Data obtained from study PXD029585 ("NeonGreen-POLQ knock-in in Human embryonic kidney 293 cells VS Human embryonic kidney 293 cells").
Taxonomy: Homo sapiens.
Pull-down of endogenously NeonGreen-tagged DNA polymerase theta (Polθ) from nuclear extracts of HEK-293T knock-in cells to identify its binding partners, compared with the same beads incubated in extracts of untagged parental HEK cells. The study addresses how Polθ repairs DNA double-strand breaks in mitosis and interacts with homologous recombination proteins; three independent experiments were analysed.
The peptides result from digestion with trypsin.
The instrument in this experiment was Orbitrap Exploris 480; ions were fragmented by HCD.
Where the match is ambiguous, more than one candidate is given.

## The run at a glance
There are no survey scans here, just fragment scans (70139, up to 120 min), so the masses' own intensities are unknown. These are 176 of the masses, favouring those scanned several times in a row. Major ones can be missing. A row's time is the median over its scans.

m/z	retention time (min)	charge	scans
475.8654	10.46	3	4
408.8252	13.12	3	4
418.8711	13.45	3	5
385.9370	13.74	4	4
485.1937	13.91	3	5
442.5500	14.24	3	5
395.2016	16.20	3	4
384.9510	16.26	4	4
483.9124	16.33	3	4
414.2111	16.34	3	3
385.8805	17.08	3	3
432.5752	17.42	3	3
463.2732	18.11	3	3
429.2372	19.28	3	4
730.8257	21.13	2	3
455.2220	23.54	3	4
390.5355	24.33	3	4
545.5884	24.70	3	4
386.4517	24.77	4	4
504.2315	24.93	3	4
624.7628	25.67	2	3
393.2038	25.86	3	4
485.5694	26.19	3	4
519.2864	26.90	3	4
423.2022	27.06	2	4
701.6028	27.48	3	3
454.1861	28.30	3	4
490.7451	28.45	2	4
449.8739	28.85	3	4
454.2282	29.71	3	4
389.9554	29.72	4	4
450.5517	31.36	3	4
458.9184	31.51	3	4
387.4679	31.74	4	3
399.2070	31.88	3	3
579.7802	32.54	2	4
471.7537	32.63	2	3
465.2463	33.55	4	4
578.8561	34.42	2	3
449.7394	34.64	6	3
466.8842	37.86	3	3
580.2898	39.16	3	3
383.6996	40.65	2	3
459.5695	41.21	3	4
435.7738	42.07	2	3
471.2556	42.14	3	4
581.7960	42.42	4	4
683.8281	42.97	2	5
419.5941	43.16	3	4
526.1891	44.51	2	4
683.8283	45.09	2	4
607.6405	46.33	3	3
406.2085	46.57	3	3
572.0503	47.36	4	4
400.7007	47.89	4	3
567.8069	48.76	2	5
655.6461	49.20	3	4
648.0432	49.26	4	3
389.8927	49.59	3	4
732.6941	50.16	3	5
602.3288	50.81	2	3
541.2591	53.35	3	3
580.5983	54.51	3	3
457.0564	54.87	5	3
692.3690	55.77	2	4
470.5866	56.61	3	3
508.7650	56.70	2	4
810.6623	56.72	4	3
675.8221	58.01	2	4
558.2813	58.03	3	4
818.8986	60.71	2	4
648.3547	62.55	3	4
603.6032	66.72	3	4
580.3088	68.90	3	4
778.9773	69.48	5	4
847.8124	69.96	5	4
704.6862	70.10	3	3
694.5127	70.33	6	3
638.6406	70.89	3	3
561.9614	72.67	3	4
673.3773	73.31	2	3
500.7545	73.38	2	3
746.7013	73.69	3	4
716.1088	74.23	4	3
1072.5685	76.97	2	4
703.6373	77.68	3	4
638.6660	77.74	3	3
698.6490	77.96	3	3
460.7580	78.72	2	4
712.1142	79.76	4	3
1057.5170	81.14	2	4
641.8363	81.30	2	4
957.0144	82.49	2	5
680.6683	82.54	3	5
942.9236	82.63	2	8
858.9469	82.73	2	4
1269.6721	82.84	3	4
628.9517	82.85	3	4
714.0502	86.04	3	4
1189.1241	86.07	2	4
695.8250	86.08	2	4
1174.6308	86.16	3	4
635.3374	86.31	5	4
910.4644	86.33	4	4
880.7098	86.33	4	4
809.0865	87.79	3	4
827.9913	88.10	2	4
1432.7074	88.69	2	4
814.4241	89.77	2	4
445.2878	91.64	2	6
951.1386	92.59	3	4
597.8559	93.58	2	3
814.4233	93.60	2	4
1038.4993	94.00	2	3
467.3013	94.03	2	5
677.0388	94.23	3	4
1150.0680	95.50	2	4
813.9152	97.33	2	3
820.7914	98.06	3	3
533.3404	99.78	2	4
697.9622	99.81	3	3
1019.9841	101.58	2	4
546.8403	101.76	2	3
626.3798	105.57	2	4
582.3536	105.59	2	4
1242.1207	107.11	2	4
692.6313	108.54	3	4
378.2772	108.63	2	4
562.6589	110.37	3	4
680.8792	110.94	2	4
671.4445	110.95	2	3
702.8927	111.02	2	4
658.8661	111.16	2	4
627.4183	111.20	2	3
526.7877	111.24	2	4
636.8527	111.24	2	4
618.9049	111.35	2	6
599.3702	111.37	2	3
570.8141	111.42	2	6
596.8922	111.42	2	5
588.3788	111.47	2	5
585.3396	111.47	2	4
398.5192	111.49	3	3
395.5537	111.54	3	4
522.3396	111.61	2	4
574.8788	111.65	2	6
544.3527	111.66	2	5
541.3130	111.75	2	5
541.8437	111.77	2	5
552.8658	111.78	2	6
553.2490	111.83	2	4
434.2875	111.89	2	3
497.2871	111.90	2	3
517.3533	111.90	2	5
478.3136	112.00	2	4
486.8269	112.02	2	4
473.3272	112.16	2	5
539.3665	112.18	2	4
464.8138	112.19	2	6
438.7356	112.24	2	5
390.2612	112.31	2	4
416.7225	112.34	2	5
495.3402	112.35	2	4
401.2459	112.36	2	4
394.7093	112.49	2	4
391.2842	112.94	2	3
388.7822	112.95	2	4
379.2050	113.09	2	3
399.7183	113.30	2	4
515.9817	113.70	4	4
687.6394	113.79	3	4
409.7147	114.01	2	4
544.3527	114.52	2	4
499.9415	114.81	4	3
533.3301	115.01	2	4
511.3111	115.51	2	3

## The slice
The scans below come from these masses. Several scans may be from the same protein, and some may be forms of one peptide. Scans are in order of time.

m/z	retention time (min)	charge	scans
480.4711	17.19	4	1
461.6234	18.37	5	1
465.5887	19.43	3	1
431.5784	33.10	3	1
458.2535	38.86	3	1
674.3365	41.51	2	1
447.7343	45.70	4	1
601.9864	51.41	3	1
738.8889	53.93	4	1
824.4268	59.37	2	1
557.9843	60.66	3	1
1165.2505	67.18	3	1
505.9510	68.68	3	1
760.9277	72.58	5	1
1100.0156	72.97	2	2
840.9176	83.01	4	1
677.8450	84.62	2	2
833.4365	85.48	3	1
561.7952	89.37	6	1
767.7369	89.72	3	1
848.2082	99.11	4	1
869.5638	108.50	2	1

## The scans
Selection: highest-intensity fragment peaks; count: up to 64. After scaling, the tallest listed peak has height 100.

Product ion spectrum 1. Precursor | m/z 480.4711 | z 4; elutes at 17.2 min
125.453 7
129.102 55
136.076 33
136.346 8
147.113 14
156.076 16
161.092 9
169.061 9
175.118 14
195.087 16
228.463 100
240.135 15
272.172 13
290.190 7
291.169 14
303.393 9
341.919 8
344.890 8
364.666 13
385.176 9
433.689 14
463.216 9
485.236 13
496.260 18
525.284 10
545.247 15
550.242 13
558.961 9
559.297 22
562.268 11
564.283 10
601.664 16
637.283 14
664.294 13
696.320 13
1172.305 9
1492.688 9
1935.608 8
Labelled peaks: no assignments
Top candidate: no reliable match

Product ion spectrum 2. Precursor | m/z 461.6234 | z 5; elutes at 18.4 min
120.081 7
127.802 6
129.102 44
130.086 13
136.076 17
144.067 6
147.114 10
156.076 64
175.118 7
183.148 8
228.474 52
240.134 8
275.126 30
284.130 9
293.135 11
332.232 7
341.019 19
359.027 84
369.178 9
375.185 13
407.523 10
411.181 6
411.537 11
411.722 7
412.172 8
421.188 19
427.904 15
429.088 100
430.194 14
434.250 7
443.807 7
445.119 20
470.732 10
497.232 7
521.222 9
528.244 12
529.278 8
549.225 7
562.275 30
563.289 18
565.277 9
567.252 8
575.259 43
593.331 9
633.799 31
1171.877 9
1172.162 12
Labelled peaks: no assignments
Top candidate: not identified

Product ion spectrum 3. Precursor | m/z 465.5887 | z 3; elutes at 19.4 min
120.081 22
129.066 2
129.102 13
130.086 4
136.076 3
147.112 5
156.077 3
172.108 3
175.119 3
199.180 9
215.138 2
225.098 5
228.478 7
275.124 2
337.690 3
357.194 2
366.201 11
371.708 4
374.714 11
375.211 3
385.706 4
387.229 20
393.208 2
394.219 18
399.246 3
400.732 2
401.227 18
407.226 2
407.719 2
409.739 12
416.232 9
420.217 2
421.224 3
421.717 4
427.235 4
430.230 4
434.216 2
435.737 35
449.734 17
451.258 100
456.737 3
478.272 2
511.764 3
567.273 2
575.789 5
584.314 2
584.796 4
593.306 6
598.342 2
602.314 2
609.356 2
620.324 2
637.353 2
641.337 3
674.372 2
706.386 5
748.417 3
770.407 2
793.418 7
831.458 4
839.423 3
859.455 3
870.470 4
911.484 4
Labelled peaks:
m/z 129.102: y1-H2O
m/z 130.086: y1-NH3
m/z 136.076: imm(Y)
m/z 147.112: y1
m/z 199.180: a2
m/z 366.201: y6-NH3^2+
m/z 374.714: y6^2+
m/z 511.764: y8-NH3^2+
m/z 575.789: y9-H2O^2+
m/z 584.796: y9^2+
m/z 602.314: y5-H2O
m/z 620.324: y5
m/z 641.337: y10^2+
m/z 748.417: y6
m/z 911.484: y7
Top candidate: LLEQYKEESKK (0.90)
Source protein: Heterogeneous nuclear ribonucleoprotein U (HNRNPU, Q00839)

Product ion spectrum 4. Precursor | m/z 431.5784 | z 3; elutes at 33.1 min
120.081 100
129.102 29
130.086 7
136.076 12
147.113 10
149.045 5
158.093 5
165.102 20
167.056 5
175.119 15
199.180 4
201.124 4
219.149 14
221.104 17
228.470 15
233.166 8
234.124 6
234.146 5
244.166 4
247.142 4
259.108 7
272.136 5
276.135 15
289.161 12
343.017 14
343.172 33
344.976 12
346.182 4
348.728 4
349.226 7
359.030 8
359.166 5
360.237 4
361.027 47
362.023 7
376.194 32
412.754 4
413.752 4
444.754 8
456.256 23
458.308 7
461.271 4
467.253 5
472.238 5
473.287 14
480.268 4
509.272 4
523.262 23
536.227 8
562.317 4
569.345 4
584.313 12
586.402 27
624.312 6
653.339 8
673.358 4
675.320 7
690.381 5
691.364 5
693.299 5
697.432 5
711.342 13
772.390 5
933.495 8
Labelled peaks:
m/z 120.081: imm(F)
m/z 129.102: y1-H2O
m/z 130.086: y1-NH3
m/z 147.113: y1
m/z 219.149: a2
m/z 234.146: y2
m/z 247.142: b2
m/z 461.271: y4
m/z 467.253: y8^2+
m/z 562.317: y5
m/z 673.358: y6-NH3
m/z 690.381: y6
m/z 933.495: y8
Top candidate: VFIDKQTNLSK (0.99)
Source protein: Isoform 4 of CUGBP Elav-like family member 1 (CELF1, Q92879-4) (or a close relative)
Another precursor seems to contribute: RADLQSTFSGGR, 3+, precursor 432.22. Ions: y1 175.119, y3 289.161, b3 343.172, y4 376.194, b4 456.256, y5 523.262, b5 584.313, y6 624.312, y7 711.342, b7 772.390

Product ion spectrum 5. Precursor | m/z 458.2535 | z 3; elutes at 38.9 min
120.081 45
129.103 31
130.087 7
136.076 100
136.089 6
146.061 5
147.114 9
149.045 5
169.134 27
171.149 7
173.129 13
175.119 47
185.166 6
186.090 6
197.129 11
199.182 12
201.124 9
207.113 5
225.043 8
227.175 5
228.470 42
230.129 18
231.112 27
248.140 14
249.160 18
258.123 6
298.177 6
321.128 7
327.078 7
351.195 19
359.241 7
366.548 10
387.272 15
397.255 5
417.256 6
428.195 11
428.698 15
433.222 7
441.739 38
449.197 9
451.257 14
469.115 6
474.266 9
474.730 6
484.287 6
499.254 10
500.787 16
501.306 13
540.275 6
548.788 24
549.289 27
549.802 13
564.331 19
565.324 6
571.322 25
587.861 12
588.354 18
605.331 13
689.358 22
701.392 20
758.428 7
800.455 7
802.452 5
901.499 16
Labelled peaks:
m/z 120.081: imm(F)
m/z 175.119: y1
m/z 248.140: a2
m/z 258.123: b2-H2O
m/z 298.177: int(PVT)
m/z 351.195: y5^2+
m/z 366.548: y9^3+
m/z 417.256: y3
m/z 451.257: y7^2+
m/z 500.787: y8^2+
m/z 564.331: y4
m/z 701.392: y5
m/z 800.455: y6
m/z 901.499: y7
Top candidate: QFPVTVHFNKR (0.99)
Source protein: Probable ATP-dependent RNA helicase DHX37 (DHX37, Q8IY37)

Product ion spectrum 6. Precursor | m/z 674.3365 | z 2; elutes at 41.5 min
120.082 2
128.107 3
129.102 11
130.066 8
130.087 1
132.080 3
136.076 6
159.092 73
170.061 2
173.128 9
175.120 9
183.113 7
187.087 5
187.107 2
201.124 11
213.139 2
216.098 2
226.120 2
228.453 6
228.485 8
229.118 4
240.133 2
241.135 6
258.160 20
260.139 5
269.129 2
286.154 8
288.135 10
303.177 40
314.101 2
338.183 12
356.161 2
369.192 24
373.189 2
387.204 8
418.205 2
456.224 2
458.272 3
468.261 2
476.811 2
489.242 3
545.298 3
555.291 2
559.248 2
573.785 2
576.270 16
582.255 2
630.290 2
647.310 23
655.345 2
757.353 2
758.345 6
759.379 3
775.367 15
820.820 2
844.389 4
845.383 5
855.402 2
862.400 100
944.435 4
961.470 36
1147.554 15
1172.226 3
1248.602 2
Labelled peaks:
m/z 159.092: imm(W)
m/z 173.128: a2
m/z 175.120: y1
m/z 183.113: b2-H2O
m/z 187.107: int(VS)
m/z 201.124: b2
m/z 216.098: int(SQ)
m/z 260.139: int(TW-CO)
m/z 286.154: y2-NH3
m/z 288.135: int(TW)
m/z 303.177: y2
m/z 369.192: b3-H2O
m/z 373.189: int(WVS)
m/z 387.204: b3
m/z 418.205: y3
m/z 468.261: b4-H2O
m/z 489.242: y4
m/z 555.291: b5-H2O
m/z 559.248: y5-NH3
m/z 576.270: y5
m/z 630.290: y6-NH3
m/z 647.310: y6
m/z 757.353: y7-H2O
m/z 758.345: y7-NH3
m/z 775.367: y7
m/z 844.389: y8-H2O
m/z 845.383: y8-NH3
m/z 862.400: y8
m/z 944.435: y9-NH3
m/z 961.470: y9
m/z 1147.554: y10
m/z 1248.602: y11
Top candidate: VTWVSQASADQR (0.99)
Source protein: Probable ATP-dependent RNA helicase DHX37 (DHX37, Q8IY37)

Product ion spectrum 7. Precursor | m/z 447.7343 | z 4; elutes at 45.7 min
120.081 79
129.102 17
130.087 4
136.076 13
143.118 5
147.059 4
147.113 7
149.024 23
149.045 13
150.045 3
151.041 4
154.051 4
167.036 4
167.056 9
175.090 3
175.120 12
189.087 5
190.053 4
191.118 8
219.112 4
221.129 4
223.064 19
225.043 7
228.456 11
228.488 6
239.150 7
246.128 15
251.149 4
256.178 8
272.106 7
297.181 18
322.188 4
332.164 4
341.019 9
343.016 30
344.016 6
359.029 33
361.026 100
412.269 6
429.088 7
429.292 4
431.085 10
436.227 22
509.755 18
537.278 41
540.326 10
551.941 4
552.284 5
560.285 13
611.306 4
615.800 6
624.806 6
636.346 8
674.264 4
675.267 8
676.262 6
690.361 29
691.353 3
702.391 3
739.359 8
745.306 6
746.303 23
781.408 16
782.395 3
Labelled peaks:
m/z 120.081: b2-NH3^2+
m/z 136.076: imm(Y)
m/z 175.120: y1
m/z 239.150: b2-NH3
m/z 256.178: b2
m/z 297.181: y4^2+
m/z 412.269: b4
m/z 436.227: y6^2+
m/z 540.326: b5
m/z 560.285: y8^2+
m/z 615.800: y9-H2O^2+
m/z 624.806: y9^2+
m/z 691.353: y5-NH3
Top candidate: VRVGQETFYDVYRR (0.99)
Source protein: Ubiquinol-cytochrome c reductase complex assembly factor 5 (UQCC5, Q8WVI0)

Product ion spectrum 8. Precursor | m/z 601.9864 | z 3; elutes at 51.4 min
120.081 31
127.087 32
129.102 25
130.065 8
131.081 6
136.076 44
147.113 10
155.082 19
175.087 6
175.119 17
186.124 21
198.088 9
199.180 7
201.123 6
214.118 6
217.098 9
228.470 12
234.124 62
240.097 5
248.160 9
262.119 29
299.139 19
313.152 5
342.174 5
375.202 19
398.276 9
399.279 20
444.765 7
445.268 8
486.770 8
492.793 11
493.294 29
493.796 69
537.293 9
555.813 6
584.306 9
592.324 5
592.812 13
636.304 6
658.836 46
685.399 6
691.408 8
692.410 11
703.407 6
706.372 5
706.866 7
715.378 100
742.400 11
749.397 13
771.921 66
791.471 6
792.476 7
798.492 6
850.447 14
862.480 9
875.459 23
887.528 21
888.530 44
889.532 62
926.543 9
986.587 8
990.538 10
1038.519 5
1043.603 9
Labelled peaks:
m/z 120.081: imm(F)
m/z 175.119: y1
m/z 234.124: a2
m/z 262.119: b2
m/z 375.202: b3
m/z 486.770: y9^2+
m/z 537.293: y10^2+
m/z 592.812: y11-NH3^2+
m/z 658.836: y12^2+
m/z 706.372: y13-H2O^2+
m/z 706.866: y13-NH3^2+
m/z 715.378: y13^2+
m/z 742.400: y7-NH3
m/z 771.921: y14^2+
Top candidate: NFILDQTNVSAAAQRR (0.90)
Source protein: Heterogeneous nuclear ribonucleoprotein U (HNRNPU, Q00839)
Another precursor seems to contribute: NVQILNM(+15.99)VTR, 2+, precursor 602.33. Ions: b2 214.118, b3 342.174, y6 749.397, y7 862.480, y8 990.538

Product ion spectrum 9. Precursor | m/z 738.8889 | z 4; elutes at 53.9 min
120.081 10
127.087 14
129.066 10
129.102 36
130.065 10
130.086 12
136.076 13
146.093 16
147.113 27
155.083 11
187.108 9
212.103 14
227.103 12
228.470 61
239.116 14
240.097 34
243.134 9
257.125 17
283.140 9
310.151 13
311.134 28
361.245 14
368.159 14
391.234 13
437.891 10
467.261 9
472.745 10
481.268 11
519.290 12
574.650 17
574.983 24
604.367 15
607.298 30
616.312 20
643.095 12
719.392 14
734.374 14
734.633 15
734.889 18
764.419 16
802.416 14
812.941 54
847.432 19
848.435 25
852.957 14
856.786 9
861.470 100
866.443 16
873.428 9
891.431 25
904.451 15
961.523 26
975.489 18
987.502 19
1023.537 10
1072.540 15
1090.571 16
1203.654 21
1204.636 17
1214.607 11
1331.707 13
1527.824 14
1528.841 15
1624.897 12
Labelled peaks:
m/z 127.087: int(GP-CO)
m/z 129.066: int(AG)
m/z 129.102: y1-H2O
m/z 130.086: y1-NH3
m/z 147.113: y1
m/z 155.083: int(GP)
m/z 212.103: int(GPG)
m/z 227.103: int(PE)
m/z 239.116: b2-H2O
m/z 240.097: b2-NH3
m/z 243.134: int(LE)
m/z 257.125: b2
m/z 283.140: int(AGPG)
m/z 310.151: b3-H2O
m/z 311.134: b3-NH3
m/z 361.245: y3
m/z 368.159: b4-NH3
m/z 391.234: int(PPPV)
m/z 467.261: int(PGPSK)
m/z 472.745: y8-NH3^2+
m/z 481.268: y8^2+
m/z 519.290: int(PPPVQ)
m/z 574.650: y15^3+
m/z 574.983: y15^3+ isotope
m/z 604.367: y5
m/z 607.298: b13-H2O^2+
m/z 616.312: b13^2+
m/z 719.392: y6
m/z 734.633: p-NH3^4+
m/z 734.889: p-NH3^4+ isotope
m/z 764.419: y13^2+
m/z 802.416: b17-H2O^2+
m/z 812.941: y14^2+
m/z 848.435: y7
m/z 852.957: y15-NH3^2+
m/z 856.786: y24^3+
m/z 861.470: y15^2+
m/z 866.443: b18-H2O^2+
m/z 891.431: b10-NH3
m/z 961.523: y8
m/z 987.502: b11-H2O
m/z 1072.540: y9-H2O
m/z 1090.571: y9
m/z 1203.654: y10
m/z 1331.707: y11
m/z 1527.824: y13
m/z 1624.897: y14
Top candidate: QQAGPGPSKGPPEPPPVQLELEDKDTLK (0.99)
Source protein: Probable ATP-dependent RNA helicase DHX37 (DHX37, Q8IY37)

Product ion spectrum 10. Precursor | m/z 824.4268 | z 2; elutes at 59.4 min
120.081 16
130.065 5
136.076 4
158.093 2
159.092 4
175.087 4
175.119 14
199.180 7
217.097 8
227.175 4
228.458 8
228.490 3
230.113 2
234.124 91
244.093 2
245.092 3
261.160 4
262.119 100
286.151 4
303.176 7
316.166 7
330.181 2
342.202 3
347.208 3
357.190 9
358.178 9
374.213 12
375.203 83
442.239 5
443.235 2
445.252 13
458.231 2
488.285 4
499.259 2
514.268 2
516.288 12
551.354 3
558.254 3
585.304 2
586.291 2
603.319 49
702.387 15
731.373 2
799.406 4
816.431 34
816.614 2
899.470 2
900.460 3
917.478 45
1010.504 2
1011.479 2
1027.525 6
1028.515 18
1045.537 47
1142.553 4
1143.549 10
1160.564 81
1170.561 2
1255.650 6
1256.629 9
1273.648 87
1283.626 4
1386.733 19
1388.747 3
Compared with scan 8, this peptide measures about 156.10 Da lighter. Recurring here: that scan's b2, b3 and y1.
Labelled peaks:
m/z 120.081: imm(F)
m/z 158.093: y1-NH3
m/z 175.119: y1
m/z 199.180: int(IL-CO)
m/z 227.175: int(IL)
m/z 230.113: int(QT)
m/z 234.124: a2
m/z 244.093: int(DQ)
m/z 245.092: b2-NH3
m/z 261.160: int(FI)
m/z 262.119: b2
m/z 286.151: y2-NH3
m/z 303.176: y2
m/z 342.202: int(ILD)
m/z 347.208: a3
m/z 357.190: b3-H2O
m/z 358.178: b3-NH3
m/z 374.213: y3
m/z 375.203: b3
m/z 445.252: y4
m/z 488.285: b4
m/z 499.259: y5-NH3
m/z 514.268: y10-H2O^2+
m/z 516.288: y5
m/z 585.304: b5-H2O
m/z 586.291: b5-NH3
m/z 603.319: b5
m/z 702.387: y7
m/z 731.373: b6
m/z 799.406: y8-NH3
m/z 816.431: y8
m/z 899.470: y9-H2O
m/z 900.460: y9-NH3
m/z 917.478: y9
m/z 1027.525: b9-H2O
m/z 1045.537: b9
m/z 1142.553: y11-H2O
m/z 1160.564: y11
m/z 1256.629: b12-H2O
m/z 1273.648: y12
m/z 1386.733: y13
Top candidate: NFILDQTNVSAAAQR (0.99)
Source protein: Heterogeneous nuclear ribonucleoprotein U (HNRNPU, Q00839)

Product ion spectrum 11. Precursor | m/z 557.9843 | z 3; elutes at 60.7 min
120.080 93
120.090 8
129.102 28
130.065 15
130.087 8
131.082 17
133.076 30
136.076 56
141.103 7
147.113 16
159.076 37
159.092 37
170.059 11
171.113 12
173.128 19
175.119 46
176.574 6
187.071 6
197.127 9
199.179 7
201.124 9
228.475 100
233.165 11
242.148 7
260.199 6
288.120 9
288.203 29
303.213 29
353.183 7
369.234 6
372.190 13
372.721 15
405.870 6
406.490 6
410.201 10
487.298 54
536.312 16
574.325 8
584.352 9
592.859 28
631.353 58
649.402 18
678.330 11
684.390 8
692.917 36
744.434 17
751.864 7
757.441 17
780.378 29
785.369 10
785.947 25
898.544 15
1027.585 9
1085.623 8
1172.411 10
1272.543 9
Labelled peaks:
m/z 131.082: a2
m/z 159.076: b2
m/z 175.119: y1
m/z 288.120: b3
m/z 303.213: y2
m/z 487.298: y4
m/z 536.312: y9^2+
m/z 584.352: y10-NH3^2+
m/z 592.859: y10^2+
m/z 649.402: y11^2+
m/z 692.917: y12^2+
m/z 757.441: y13^2+
m/z 785.947: y14^2+
Top candidate: TGESILSLLRDPSKR (0.99)
Source protein: Dol-P-Man:Man(5)GlcNAc(2)-PP-Dol alpha-1,3-mannosyltransferase (ALG3, Q92685)

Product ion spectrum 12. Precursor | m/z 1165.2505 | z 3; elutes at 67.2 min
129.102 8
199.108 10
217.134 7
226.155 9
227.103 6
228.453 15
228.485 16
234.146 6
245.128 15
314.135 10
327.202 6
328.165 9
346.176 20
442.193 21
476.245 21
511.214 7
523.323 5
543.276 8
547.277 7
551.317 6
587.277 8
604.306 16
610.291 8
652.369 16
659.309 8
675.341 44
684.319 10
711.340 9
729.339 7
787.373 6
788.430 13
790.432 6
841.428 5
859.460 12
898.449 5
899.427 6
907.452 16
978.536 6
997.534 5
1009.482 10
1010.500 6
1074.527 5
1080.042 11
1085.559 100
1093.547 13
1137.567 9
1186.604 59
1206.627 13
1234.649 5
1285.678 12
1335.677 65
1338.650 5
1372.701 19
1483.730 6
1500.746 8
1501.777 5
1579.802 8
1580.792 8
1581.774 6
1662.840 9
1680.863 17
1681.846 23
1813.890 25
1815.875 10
Labelled peaks:
m/z 129.102: y1-H2O
m/z 199.108: b2
m/z 217.134: int(PF-CO)
m/z 226.155: int(PK)
m/z 227.103: int(EP)
m/z 234.146: y2
m/z 245.128: int(PF)
m/z 314.135: int(PTD)
m/z 327.202: b3
m/z 328.165: int(PFT-H2O)
m/z 346.176: int(PFT)
m/z 442.193: int(PTDQ)
m/z 476.245: y5
m/z 523.323: b5
m/z 543.276: y11^2+
m/z 547.277: b11^2+
m/z 551.317: int(PKPVE)
m/z 587.277: y6-NH3
m/z 604.306: y6
m/z 652.369: b6
m/z 675.341: y7
m/z 788.430: y8
m/z 859.460: y9
m/z 898.449: y18-H2O^2+
m/z 907.452: y18^2+
m/z 978.536: b10
m/z 1080.042: y21^2+
m/z 1085.559: y11
m/z 1093.547: b11
m/z 1186.604: y12
m/z 1206.627: b12
m/z 1285.678: y13
m/z 1335.677: b13
m/z 1372.701: y14
m/z 1483.730: y15-NH3
m/z 1500.746: y15
m/z 1579.802: b15
m/z 1580.792: b15 isotope
m/z 1662.840: b16-H2O
m/z 1680.863: b16
m/z 1813.890: y18
Top candidate: TPKPVEPAASDLEPFTPTDQSVTPEAIAQGGQSK (0.99)
Source protein: Mediator of DNA damage checkpoint protein 1 (MDC1, Q14676)

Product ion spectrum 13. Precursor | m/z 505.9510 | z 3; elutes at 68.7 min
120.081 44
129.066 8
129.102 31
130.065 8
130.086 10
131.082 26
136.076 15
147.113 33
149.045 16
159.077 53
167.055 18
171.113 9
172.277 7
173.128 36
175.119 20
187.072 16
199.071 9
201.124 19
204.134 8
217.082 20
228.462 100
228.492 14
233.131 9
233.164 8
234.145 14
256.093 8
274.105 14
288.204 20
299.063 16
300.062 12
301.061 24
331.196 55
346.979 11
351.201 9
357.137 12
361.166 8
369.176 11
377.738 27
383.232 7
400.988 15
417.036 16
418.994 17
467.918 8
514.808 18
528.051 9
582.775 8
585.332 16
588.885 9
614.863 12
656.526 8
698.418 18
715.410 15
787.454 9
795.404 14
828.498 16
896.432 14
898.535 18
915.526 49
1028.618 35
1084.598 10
Relative to scan 11, this peptide measures about 156.10 Da lighter. Recurring here: scan 11's b2. Shifted by that mass, divided by the ion's charge: scan 11's y2 to 147.113 (y1 here), y4 to 331.196 (y3 here), y10^2+ to 514.808 (y9^2+ here), y12^2+ to 614.863 (y11^2+ here).
Labelled peaks:
m/z 129.102: y1-H2O
m/z 130.086: y1-NH3
m/z 131.082: a2
m/z 147.113: y1
m/z 159.077: b2
m/z 234.145: y2
m/z 256.093: int(GES-H2O)
m/z 274.105: int(GES)
m/z 331.196: y3
m/z 357.137: b4-H2O
m/z 514.808: y9^2+
m/z 614.863: y11^2+
m/z 715.410: y6
m/z 828.498: y7
m/z 915.526: y8
m/z 1028.618: y9
Top candidate: TGESILSLLRDPSK (0.99)
Source protein: Dol-P-Man:Man(5)GlcNAc(2)-PP-Dol alpha-1,3-mannosyltransferase (ALG3, Q92685)

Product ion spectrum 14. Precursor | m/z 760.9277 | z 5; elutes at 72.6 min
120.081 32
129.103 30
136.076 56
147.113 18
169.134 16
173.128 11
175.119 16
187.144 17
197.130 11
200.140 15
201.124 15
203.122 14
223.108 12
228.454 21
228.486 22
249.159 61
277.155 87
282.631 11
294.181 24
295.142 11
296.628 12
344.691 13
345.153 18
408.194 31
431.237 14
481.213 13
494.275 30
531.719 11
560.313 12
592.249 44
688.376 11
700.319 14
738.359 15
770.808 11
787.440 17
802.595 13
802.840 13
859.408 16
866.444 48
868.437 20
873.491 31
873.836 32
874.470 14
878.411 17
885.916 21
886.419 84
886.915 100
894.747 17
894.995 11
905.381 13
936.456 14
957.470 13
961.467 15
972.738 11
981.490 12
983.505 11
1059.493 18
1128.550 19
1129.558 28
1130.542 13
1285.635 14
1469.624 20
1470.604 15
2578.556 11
Labelled peaks:
m/z 120.081: imm(F)
m/z 129.103: y1-H2O
m/z 136.076: imm(Y)
m/z 147.113: y1
m/z 200.140: b2
m/z 277.155: y2-NH3
m/z 294.181: y2
m/z 296.628: b5^2+
m/z 344.691: b7-H3PO4^2+
m/z 345.153: b6^2+
m/z 431.237: y3
m/z 494.275: b5-H3PO4
m/z 592.249: b5
m/z 688.376: b7-H3PO4
m/z 787.440: b8-H3PO4
m/z 885.916: y15^2+
m/z 972.738: y24^3+
Top candidate: AKS(+79.97)PQPPVEEEDEHFDDTVVCLDTYNCDLHFK (0.85); alternatively anything else (0.15)
Source protein: Heterogeneous nuclear ribonucleoprotein U (HNRNPU, Q00839)

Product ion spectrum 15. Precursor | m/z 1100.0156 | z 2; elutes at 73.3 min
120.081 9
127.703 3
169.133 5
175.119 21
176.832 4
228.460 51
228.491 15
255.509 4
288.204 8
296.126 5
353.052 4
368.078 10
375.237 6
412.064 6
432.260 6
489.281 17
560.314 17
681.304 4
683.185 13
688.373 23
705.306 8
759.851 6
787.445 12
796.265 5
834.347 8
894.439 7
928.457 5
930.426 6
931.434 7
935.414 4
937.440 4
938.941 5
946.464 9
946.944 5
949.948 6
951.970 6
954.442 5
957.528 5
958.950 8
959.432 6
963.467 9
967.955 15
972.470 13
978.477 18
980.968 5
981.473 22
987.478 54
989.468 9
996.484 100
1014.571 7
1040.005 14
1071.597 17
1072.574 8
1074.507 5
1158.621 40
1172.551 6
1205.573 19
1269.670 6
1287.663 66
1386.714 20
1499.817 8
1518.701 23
Labelled peaks: no assignments
Top candidate: no peptide assigned

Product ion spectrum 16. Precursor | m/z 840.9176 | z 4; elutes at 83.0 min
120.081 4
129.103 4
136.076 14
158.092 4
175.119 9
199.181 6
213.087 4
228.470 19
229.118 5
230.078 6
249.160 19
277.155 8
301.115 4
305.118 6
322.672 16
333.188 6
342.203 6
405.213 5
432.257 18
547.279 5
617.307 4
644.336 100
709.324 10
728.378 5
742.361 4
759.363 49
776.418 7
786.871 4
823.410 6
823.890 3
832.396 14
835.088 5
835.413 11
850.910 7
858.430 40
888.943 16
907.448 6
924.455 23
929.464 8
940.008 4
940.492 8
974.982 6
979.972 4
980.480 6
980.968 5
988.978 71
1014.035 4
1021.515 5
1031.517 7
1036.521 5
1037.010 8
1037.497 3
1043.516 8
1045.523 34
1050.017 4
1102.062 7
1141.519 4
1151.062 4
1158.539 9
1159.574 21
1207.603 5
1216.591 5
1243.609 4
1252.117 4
Labelled peaks:
m/z 120.081: imm(F)
m/z 136.076: imm(Y)
m/z 158.092: y1-NH3
m/z 175.119: y1
m/z 213.087: int(DP)
m/z 229.118: int(LD)
m/z 230.078: int(DN)
m/z 249.160: a2
m/z 277.155: b2
m/z 301.115: int(DNA)
m/z 322.672: y6^2+
m/z 333.188: y3
m/z 342.203: int(LLD)
m/z 405.213: b3
m/z 432.257: y4
m/z 547.279: y5
m/z 644.336: y6
m/z 759.363: y7
m/z 832.396: b15^2+
m/z 858.430: y8
m/z 888.943: b16^2+
m/z 924.455: b17^2+
m/z 929.464: y9
m/z 979.972: b18-H2O^2+
m/z 980.480: b18-H2O^2+ isotope
m/z 988.978: b18^2+
m/z 1036.521: b19-H2O^2+
m/z 1037.010: b19-NH3^2+
m/z 1043.516: y10
m/z 1045.523: b19^2+
m/z 1102.062: b20^2+
m/z 1141.519: y11-NH3
m/z 1151.062: b21-NH3^2+
m/z 1158.539: y11
m/z 1159.574: b21^2+
m/z 1216.591: b22^2+
m/z 1243.609: b23-NH3^2+
m/z 1252.117: b23^2+
Top candidate: YLQSNSSSHTRPFSAIAELLDNAVDPDVSAR (0.99)
Source protein: MORC family CW-type zinc finger protein 4 (MORC4, Q8TE76)

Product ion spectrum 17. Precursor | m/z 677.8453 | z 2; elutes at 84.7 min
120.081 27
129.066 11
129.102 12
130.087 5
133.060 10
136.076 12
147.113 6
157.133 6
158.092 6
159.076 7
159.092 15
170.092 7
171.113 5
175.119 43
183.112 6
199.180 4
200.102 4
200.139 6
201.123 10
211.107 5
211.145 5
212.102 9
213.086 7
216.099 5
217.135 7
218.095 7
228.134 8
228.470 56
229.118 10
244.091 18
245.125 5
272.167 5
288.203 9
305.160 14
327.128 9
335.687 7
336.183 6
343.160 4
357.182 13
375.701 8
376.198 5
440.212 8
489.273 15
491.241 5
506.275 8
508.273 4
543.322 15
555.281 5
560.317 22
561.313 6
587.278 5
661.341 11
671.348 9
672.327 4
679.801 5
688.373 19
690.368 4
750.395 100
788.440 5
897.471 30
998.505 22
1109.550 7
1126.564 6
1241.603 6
Labelled peaks:
m/z 120.081: imm(F)
m/z 158.092: y1-NH3
m/z 175.119: y1
m/z 201.123: a2
m/z 211.107: b2-H2O
m/z 216.099: int(DQ-CO)
m/z 229.118: b2
m/z 244.091: int(DQ)
m/z 357.182: b3
m/z 375.701: y6^2+
m/z 440.212: b4-H2O
m/z 491.241: y8-NH3^2+
m/z 506.275: y4
m/z 555.281: y9-NH3^2+
m/z 587.278: b5-H2O
m/z 750.395: y6
m/z 897.471: y7
m/z 998.505: y8
m/z 1109.550: y9-NH3
m/z 1126.564: y9
m/z 1241.603: y10
Top candidate: LDQTFPFSLMR (0.99)
Source protein: Rhomboid domain-containing protein 2 (RHBDD2, Q6NTF9)

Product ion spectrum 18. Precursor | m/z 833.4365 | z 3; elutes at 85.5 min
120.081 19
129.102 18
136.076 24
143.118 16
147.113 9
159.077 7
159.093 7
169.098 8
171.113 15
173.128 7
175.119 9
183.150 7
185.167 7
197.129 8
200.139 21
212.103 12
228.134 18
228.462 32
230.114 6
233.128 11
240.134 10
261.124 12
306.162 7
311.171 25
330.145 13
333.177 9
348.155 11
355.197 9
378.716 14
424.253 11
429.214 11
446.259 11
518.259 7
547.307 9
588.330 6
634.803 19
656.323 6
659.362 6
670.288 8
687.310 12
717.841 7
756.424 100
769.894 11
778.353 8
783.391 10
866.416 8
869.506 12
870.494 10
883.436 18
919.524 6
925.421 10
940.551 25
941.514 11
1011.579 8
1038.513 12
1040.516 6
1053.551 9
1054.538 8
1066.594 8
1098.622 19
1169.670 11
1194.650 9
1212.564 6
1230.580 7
Labelled peaks:
m/z 129.102: y1-H2O
m/z 136.076: imm(Y)
m/z 143.118: a2
m/z 147.113: y1
m/z 159.077: int(AS)
m/z 159.093: imm(W)
m/z 169.098: int(PA)
m/z 171.113: b2
m/z 197.129: int(PV)
m/z 212.103: int(NP)
m/z 230.114: int(ASA)
m/z 233.128: int(PY-CO)
m/z 240.134: int(PAA)
m/z 261.124: int(PY)
m/z 311.171: int(NPV)
m/z 330.145: int(PYS-H2O)
m/z 333.177: y3
m/z 348.155: int(PYS)
m/z 378.716: y8^2+
m/z 424.253: int(PAAAI)
m/z 446.259: y4
m/z 518.259: int(PYSVA)
m/z 588.330: y6
m/z 659.362: y7
m/z 670.288: b6-NH3
m/z 687.310: b6
m/z 756.424: y8
m/z 866.416: b8-NH3
m/z 869.506: y9
m/z 883.436: b8
m/z 940.551: y10
m/z 1011.579: y11
m/z 1098.622: y12
m/z 1169.670: y13
m/z 1212.564: b11-H2O
m/z 1230.580: b11
Top candidate: AVESWNPVPYSVASAAIPAAAIGEK (0.99)
Source protein: MORC family CW-type zinc finger protein 4 (MORC4, Q8TE76)

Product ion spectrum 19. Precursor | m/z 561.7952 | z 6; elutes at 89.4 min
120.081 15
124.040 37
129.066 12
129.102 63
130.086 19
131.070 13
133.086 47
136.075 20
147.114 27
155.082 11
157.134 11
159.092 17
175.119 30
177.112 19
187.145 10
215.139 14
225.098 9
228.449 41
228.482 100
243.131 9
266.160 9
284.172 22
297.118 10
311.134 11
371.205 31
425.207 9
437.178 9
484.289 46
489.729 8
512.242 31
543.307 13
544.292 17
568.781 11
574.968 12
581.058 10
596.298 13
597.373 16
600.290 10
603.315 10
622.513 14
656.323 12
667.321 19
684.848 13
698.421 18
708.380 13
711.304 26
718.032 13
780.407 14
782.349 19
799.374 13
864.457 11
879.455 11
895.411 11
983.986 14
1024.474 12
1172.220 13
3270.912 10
Labelled peaks: no assignments
Top candidate: no reliable match

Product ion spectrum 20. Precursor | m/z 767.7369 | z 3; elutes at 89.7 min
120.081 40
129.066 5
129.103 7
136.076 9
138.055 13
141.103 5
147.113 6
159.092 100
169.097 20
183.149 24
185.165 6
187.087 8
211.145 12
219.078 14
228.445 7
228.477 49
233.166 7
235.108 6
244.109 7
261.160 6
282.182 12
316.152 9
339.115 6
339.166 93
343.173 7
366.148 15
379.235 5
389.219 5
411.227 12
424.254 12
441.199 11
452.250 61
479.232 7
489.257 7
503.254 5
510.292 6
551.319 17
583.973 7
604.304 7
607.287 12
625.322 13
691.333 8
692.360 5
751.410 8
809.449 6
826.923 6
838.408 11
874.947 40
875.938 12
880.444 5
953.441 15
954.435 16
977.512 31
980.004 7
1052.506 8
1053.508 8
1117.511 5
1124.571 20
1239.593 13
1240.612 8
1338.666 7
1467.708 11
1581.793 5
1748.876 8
Labelled peaks:
m/z 120.081: imm(F)
m/z 129.103: a2
m/z 136.076: imm(Y)
m/z 147.113: y1
m/z 159.092: imm(W)
m/z 282.182: int(LPA)
m/z 343.173: b3
m/z 379.235: int(PLPA)
m/z 489.257: y8^2+
m/z 510.292: int(PAIEV)
m/z 625.322: int(PAIEVD)
m/z 751.410: y6
m/z 874.947: y15^2+
m/z 880.444: y7
m/z 977.512: y8
m/z 980.004: y17^2+
m/z 1124.571: y9
m/z 1239.593: y10
m/z 1338.666: y11
m/z 1467.708: y12
m/z 1748.876: y15
Top candidate: VGWPLPAIEVDFPEGIDRYK (0.99)
Source protein: Probable ATP-dependent RNA helicase DHX37 (DHX37, Q8IY37)
Another precursor seems to contribute: AM(+15.99)FLQPDLDSLVDFSTNNQK, 3+, precursor 767.04. Ions: b2 219.078, b3 366.148, b4 479.232, y4 503.254, y5 604.304, b5 607.287, y6 691.333, y7 838.408

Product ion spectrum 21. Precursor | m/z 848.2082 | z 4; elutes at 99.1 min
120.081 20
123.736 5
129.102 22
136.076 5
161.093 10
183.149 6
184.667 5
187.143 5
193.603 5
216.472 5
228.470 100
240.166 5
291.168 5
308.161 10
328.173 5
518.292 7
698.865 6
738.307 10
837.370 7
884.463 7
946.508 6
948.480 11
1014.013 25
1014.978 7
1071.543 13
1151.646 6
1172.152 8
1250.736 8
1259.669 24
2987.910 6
Labelled peaks:
m/z 129.102: y1-H2O
m/z 291.168: y3
m/z 698.865: y14^2+
m/z 738.307: y8
m/z 837.370: y9
m/z 948.480: y19^2+
m/z 1014.013: y20^2+
m/z 1250.736: b11
m/z 1259.669: y13
Top candidate: LKLPILSEEQVIMEAVAEHPIVIVCGETGSGK (0.90)
Source protein: Probable ATP-dependent RNA helicase DHX37 (DHX37, Q8IY37)

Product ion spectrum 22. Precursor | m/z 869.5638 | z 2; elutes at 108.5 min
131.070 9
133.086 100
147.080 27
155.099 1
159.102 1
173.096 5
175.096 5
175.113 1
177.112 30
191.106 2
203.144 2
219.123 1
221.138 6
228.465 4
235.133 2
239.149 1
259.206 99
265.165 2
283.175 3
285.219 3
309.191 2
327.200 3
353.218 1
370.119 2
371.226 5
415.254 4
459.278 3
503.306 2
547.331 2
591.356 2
Labelled peaks: no assignments
Top candidate: no peptide assigned

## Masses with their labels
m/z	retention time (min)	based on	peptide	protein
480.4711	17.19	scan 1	not assigned	-
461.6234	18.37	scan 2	not assigned	-
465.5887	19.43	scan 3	LLEQYKEESKK	HNRNPU
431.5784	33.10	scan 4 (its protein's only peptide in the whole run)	VFIDKQTNLSK	CELF1 (or a close relative) (rests on one peptide)
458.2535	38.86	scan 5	QFPVTVHFNKR	DHX37
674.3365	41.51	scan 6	VTWVSQASADQR	DHX37
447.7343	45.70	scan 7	VRVGQETFYDVYRR	UQCC5
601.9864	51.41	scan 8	NFILDQTNVSAAAQRR	HNRNPU
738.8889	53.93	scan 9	QQAGPGPSKGPPEPPPVQLELEDKDTLK	DHX37
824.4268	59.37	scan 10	NFILDQTNVSAAAQR	HNRNPU
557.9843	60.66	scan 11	TGESILSLLRDPSKR	ALG3
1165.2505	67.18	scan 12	TPKPVEPAASDLEPFTPTDQSVTPEAIAQGGQSK	MDC1
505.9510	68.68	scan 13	TGESILSLLRDPSK	ALG3
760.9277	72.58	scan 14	AKS(+79.97)PQPPVEEEDEHFDDTVVCLDTYNCDLHFK	HNRNPU
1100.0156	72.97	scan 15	not assigned	-
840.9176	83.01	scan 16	YLQSNSSSHTRPFSAIAELLDNAVDPDVSAR	MORC4
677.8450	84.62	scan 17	LDQTFPFSLMR	RHBDD2
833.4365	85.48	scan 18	AVESWNPVPYSVASAAIPAAAIGEK	MORC4
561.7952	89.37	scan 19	not assigned	-
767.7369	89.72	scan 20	VGWPLPAIEVDFPEGIDRYK	DHX37
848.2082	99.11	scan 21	LKLPILSEEQVIMEAVAEHPIVIVCGETGSGK	DHX37
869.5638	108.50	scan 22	not assigned	-

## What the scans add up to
- Scans 3, 8, 10 and 14: 4 peptides of Heterogeneous nuclear ribonucleoprotein U (HNRNPU, Q00839). These scans cover residues 269-300, 576-591 and 665-675 of its 825 residues.
- Scans 5, 6, 9, 20 and 21: 5 peptides of Probable ATP-dependent RNA helicase DHX37 (DHX37, Q8IY37). These scans cover residues 14-41, 250-281, 436-446, 657-668 and 1043-1062 of its 1157 residues.
- Scans 11 and 13: 2 peptides of Dol-P-Man:Man(5)GlcNAc(2)-PP-Dol alpha-1,3-mannosyltransferase (ALG3, Q92685). These scans cover residues 312-326 of its 438 residues.
- Scans 16 and 18: 2 peptides of MORC family CW-type zinc finger protein 4 (MORC4, Q8TE76). These scans cover residues 39-69 and 724-748 of its 937 residues.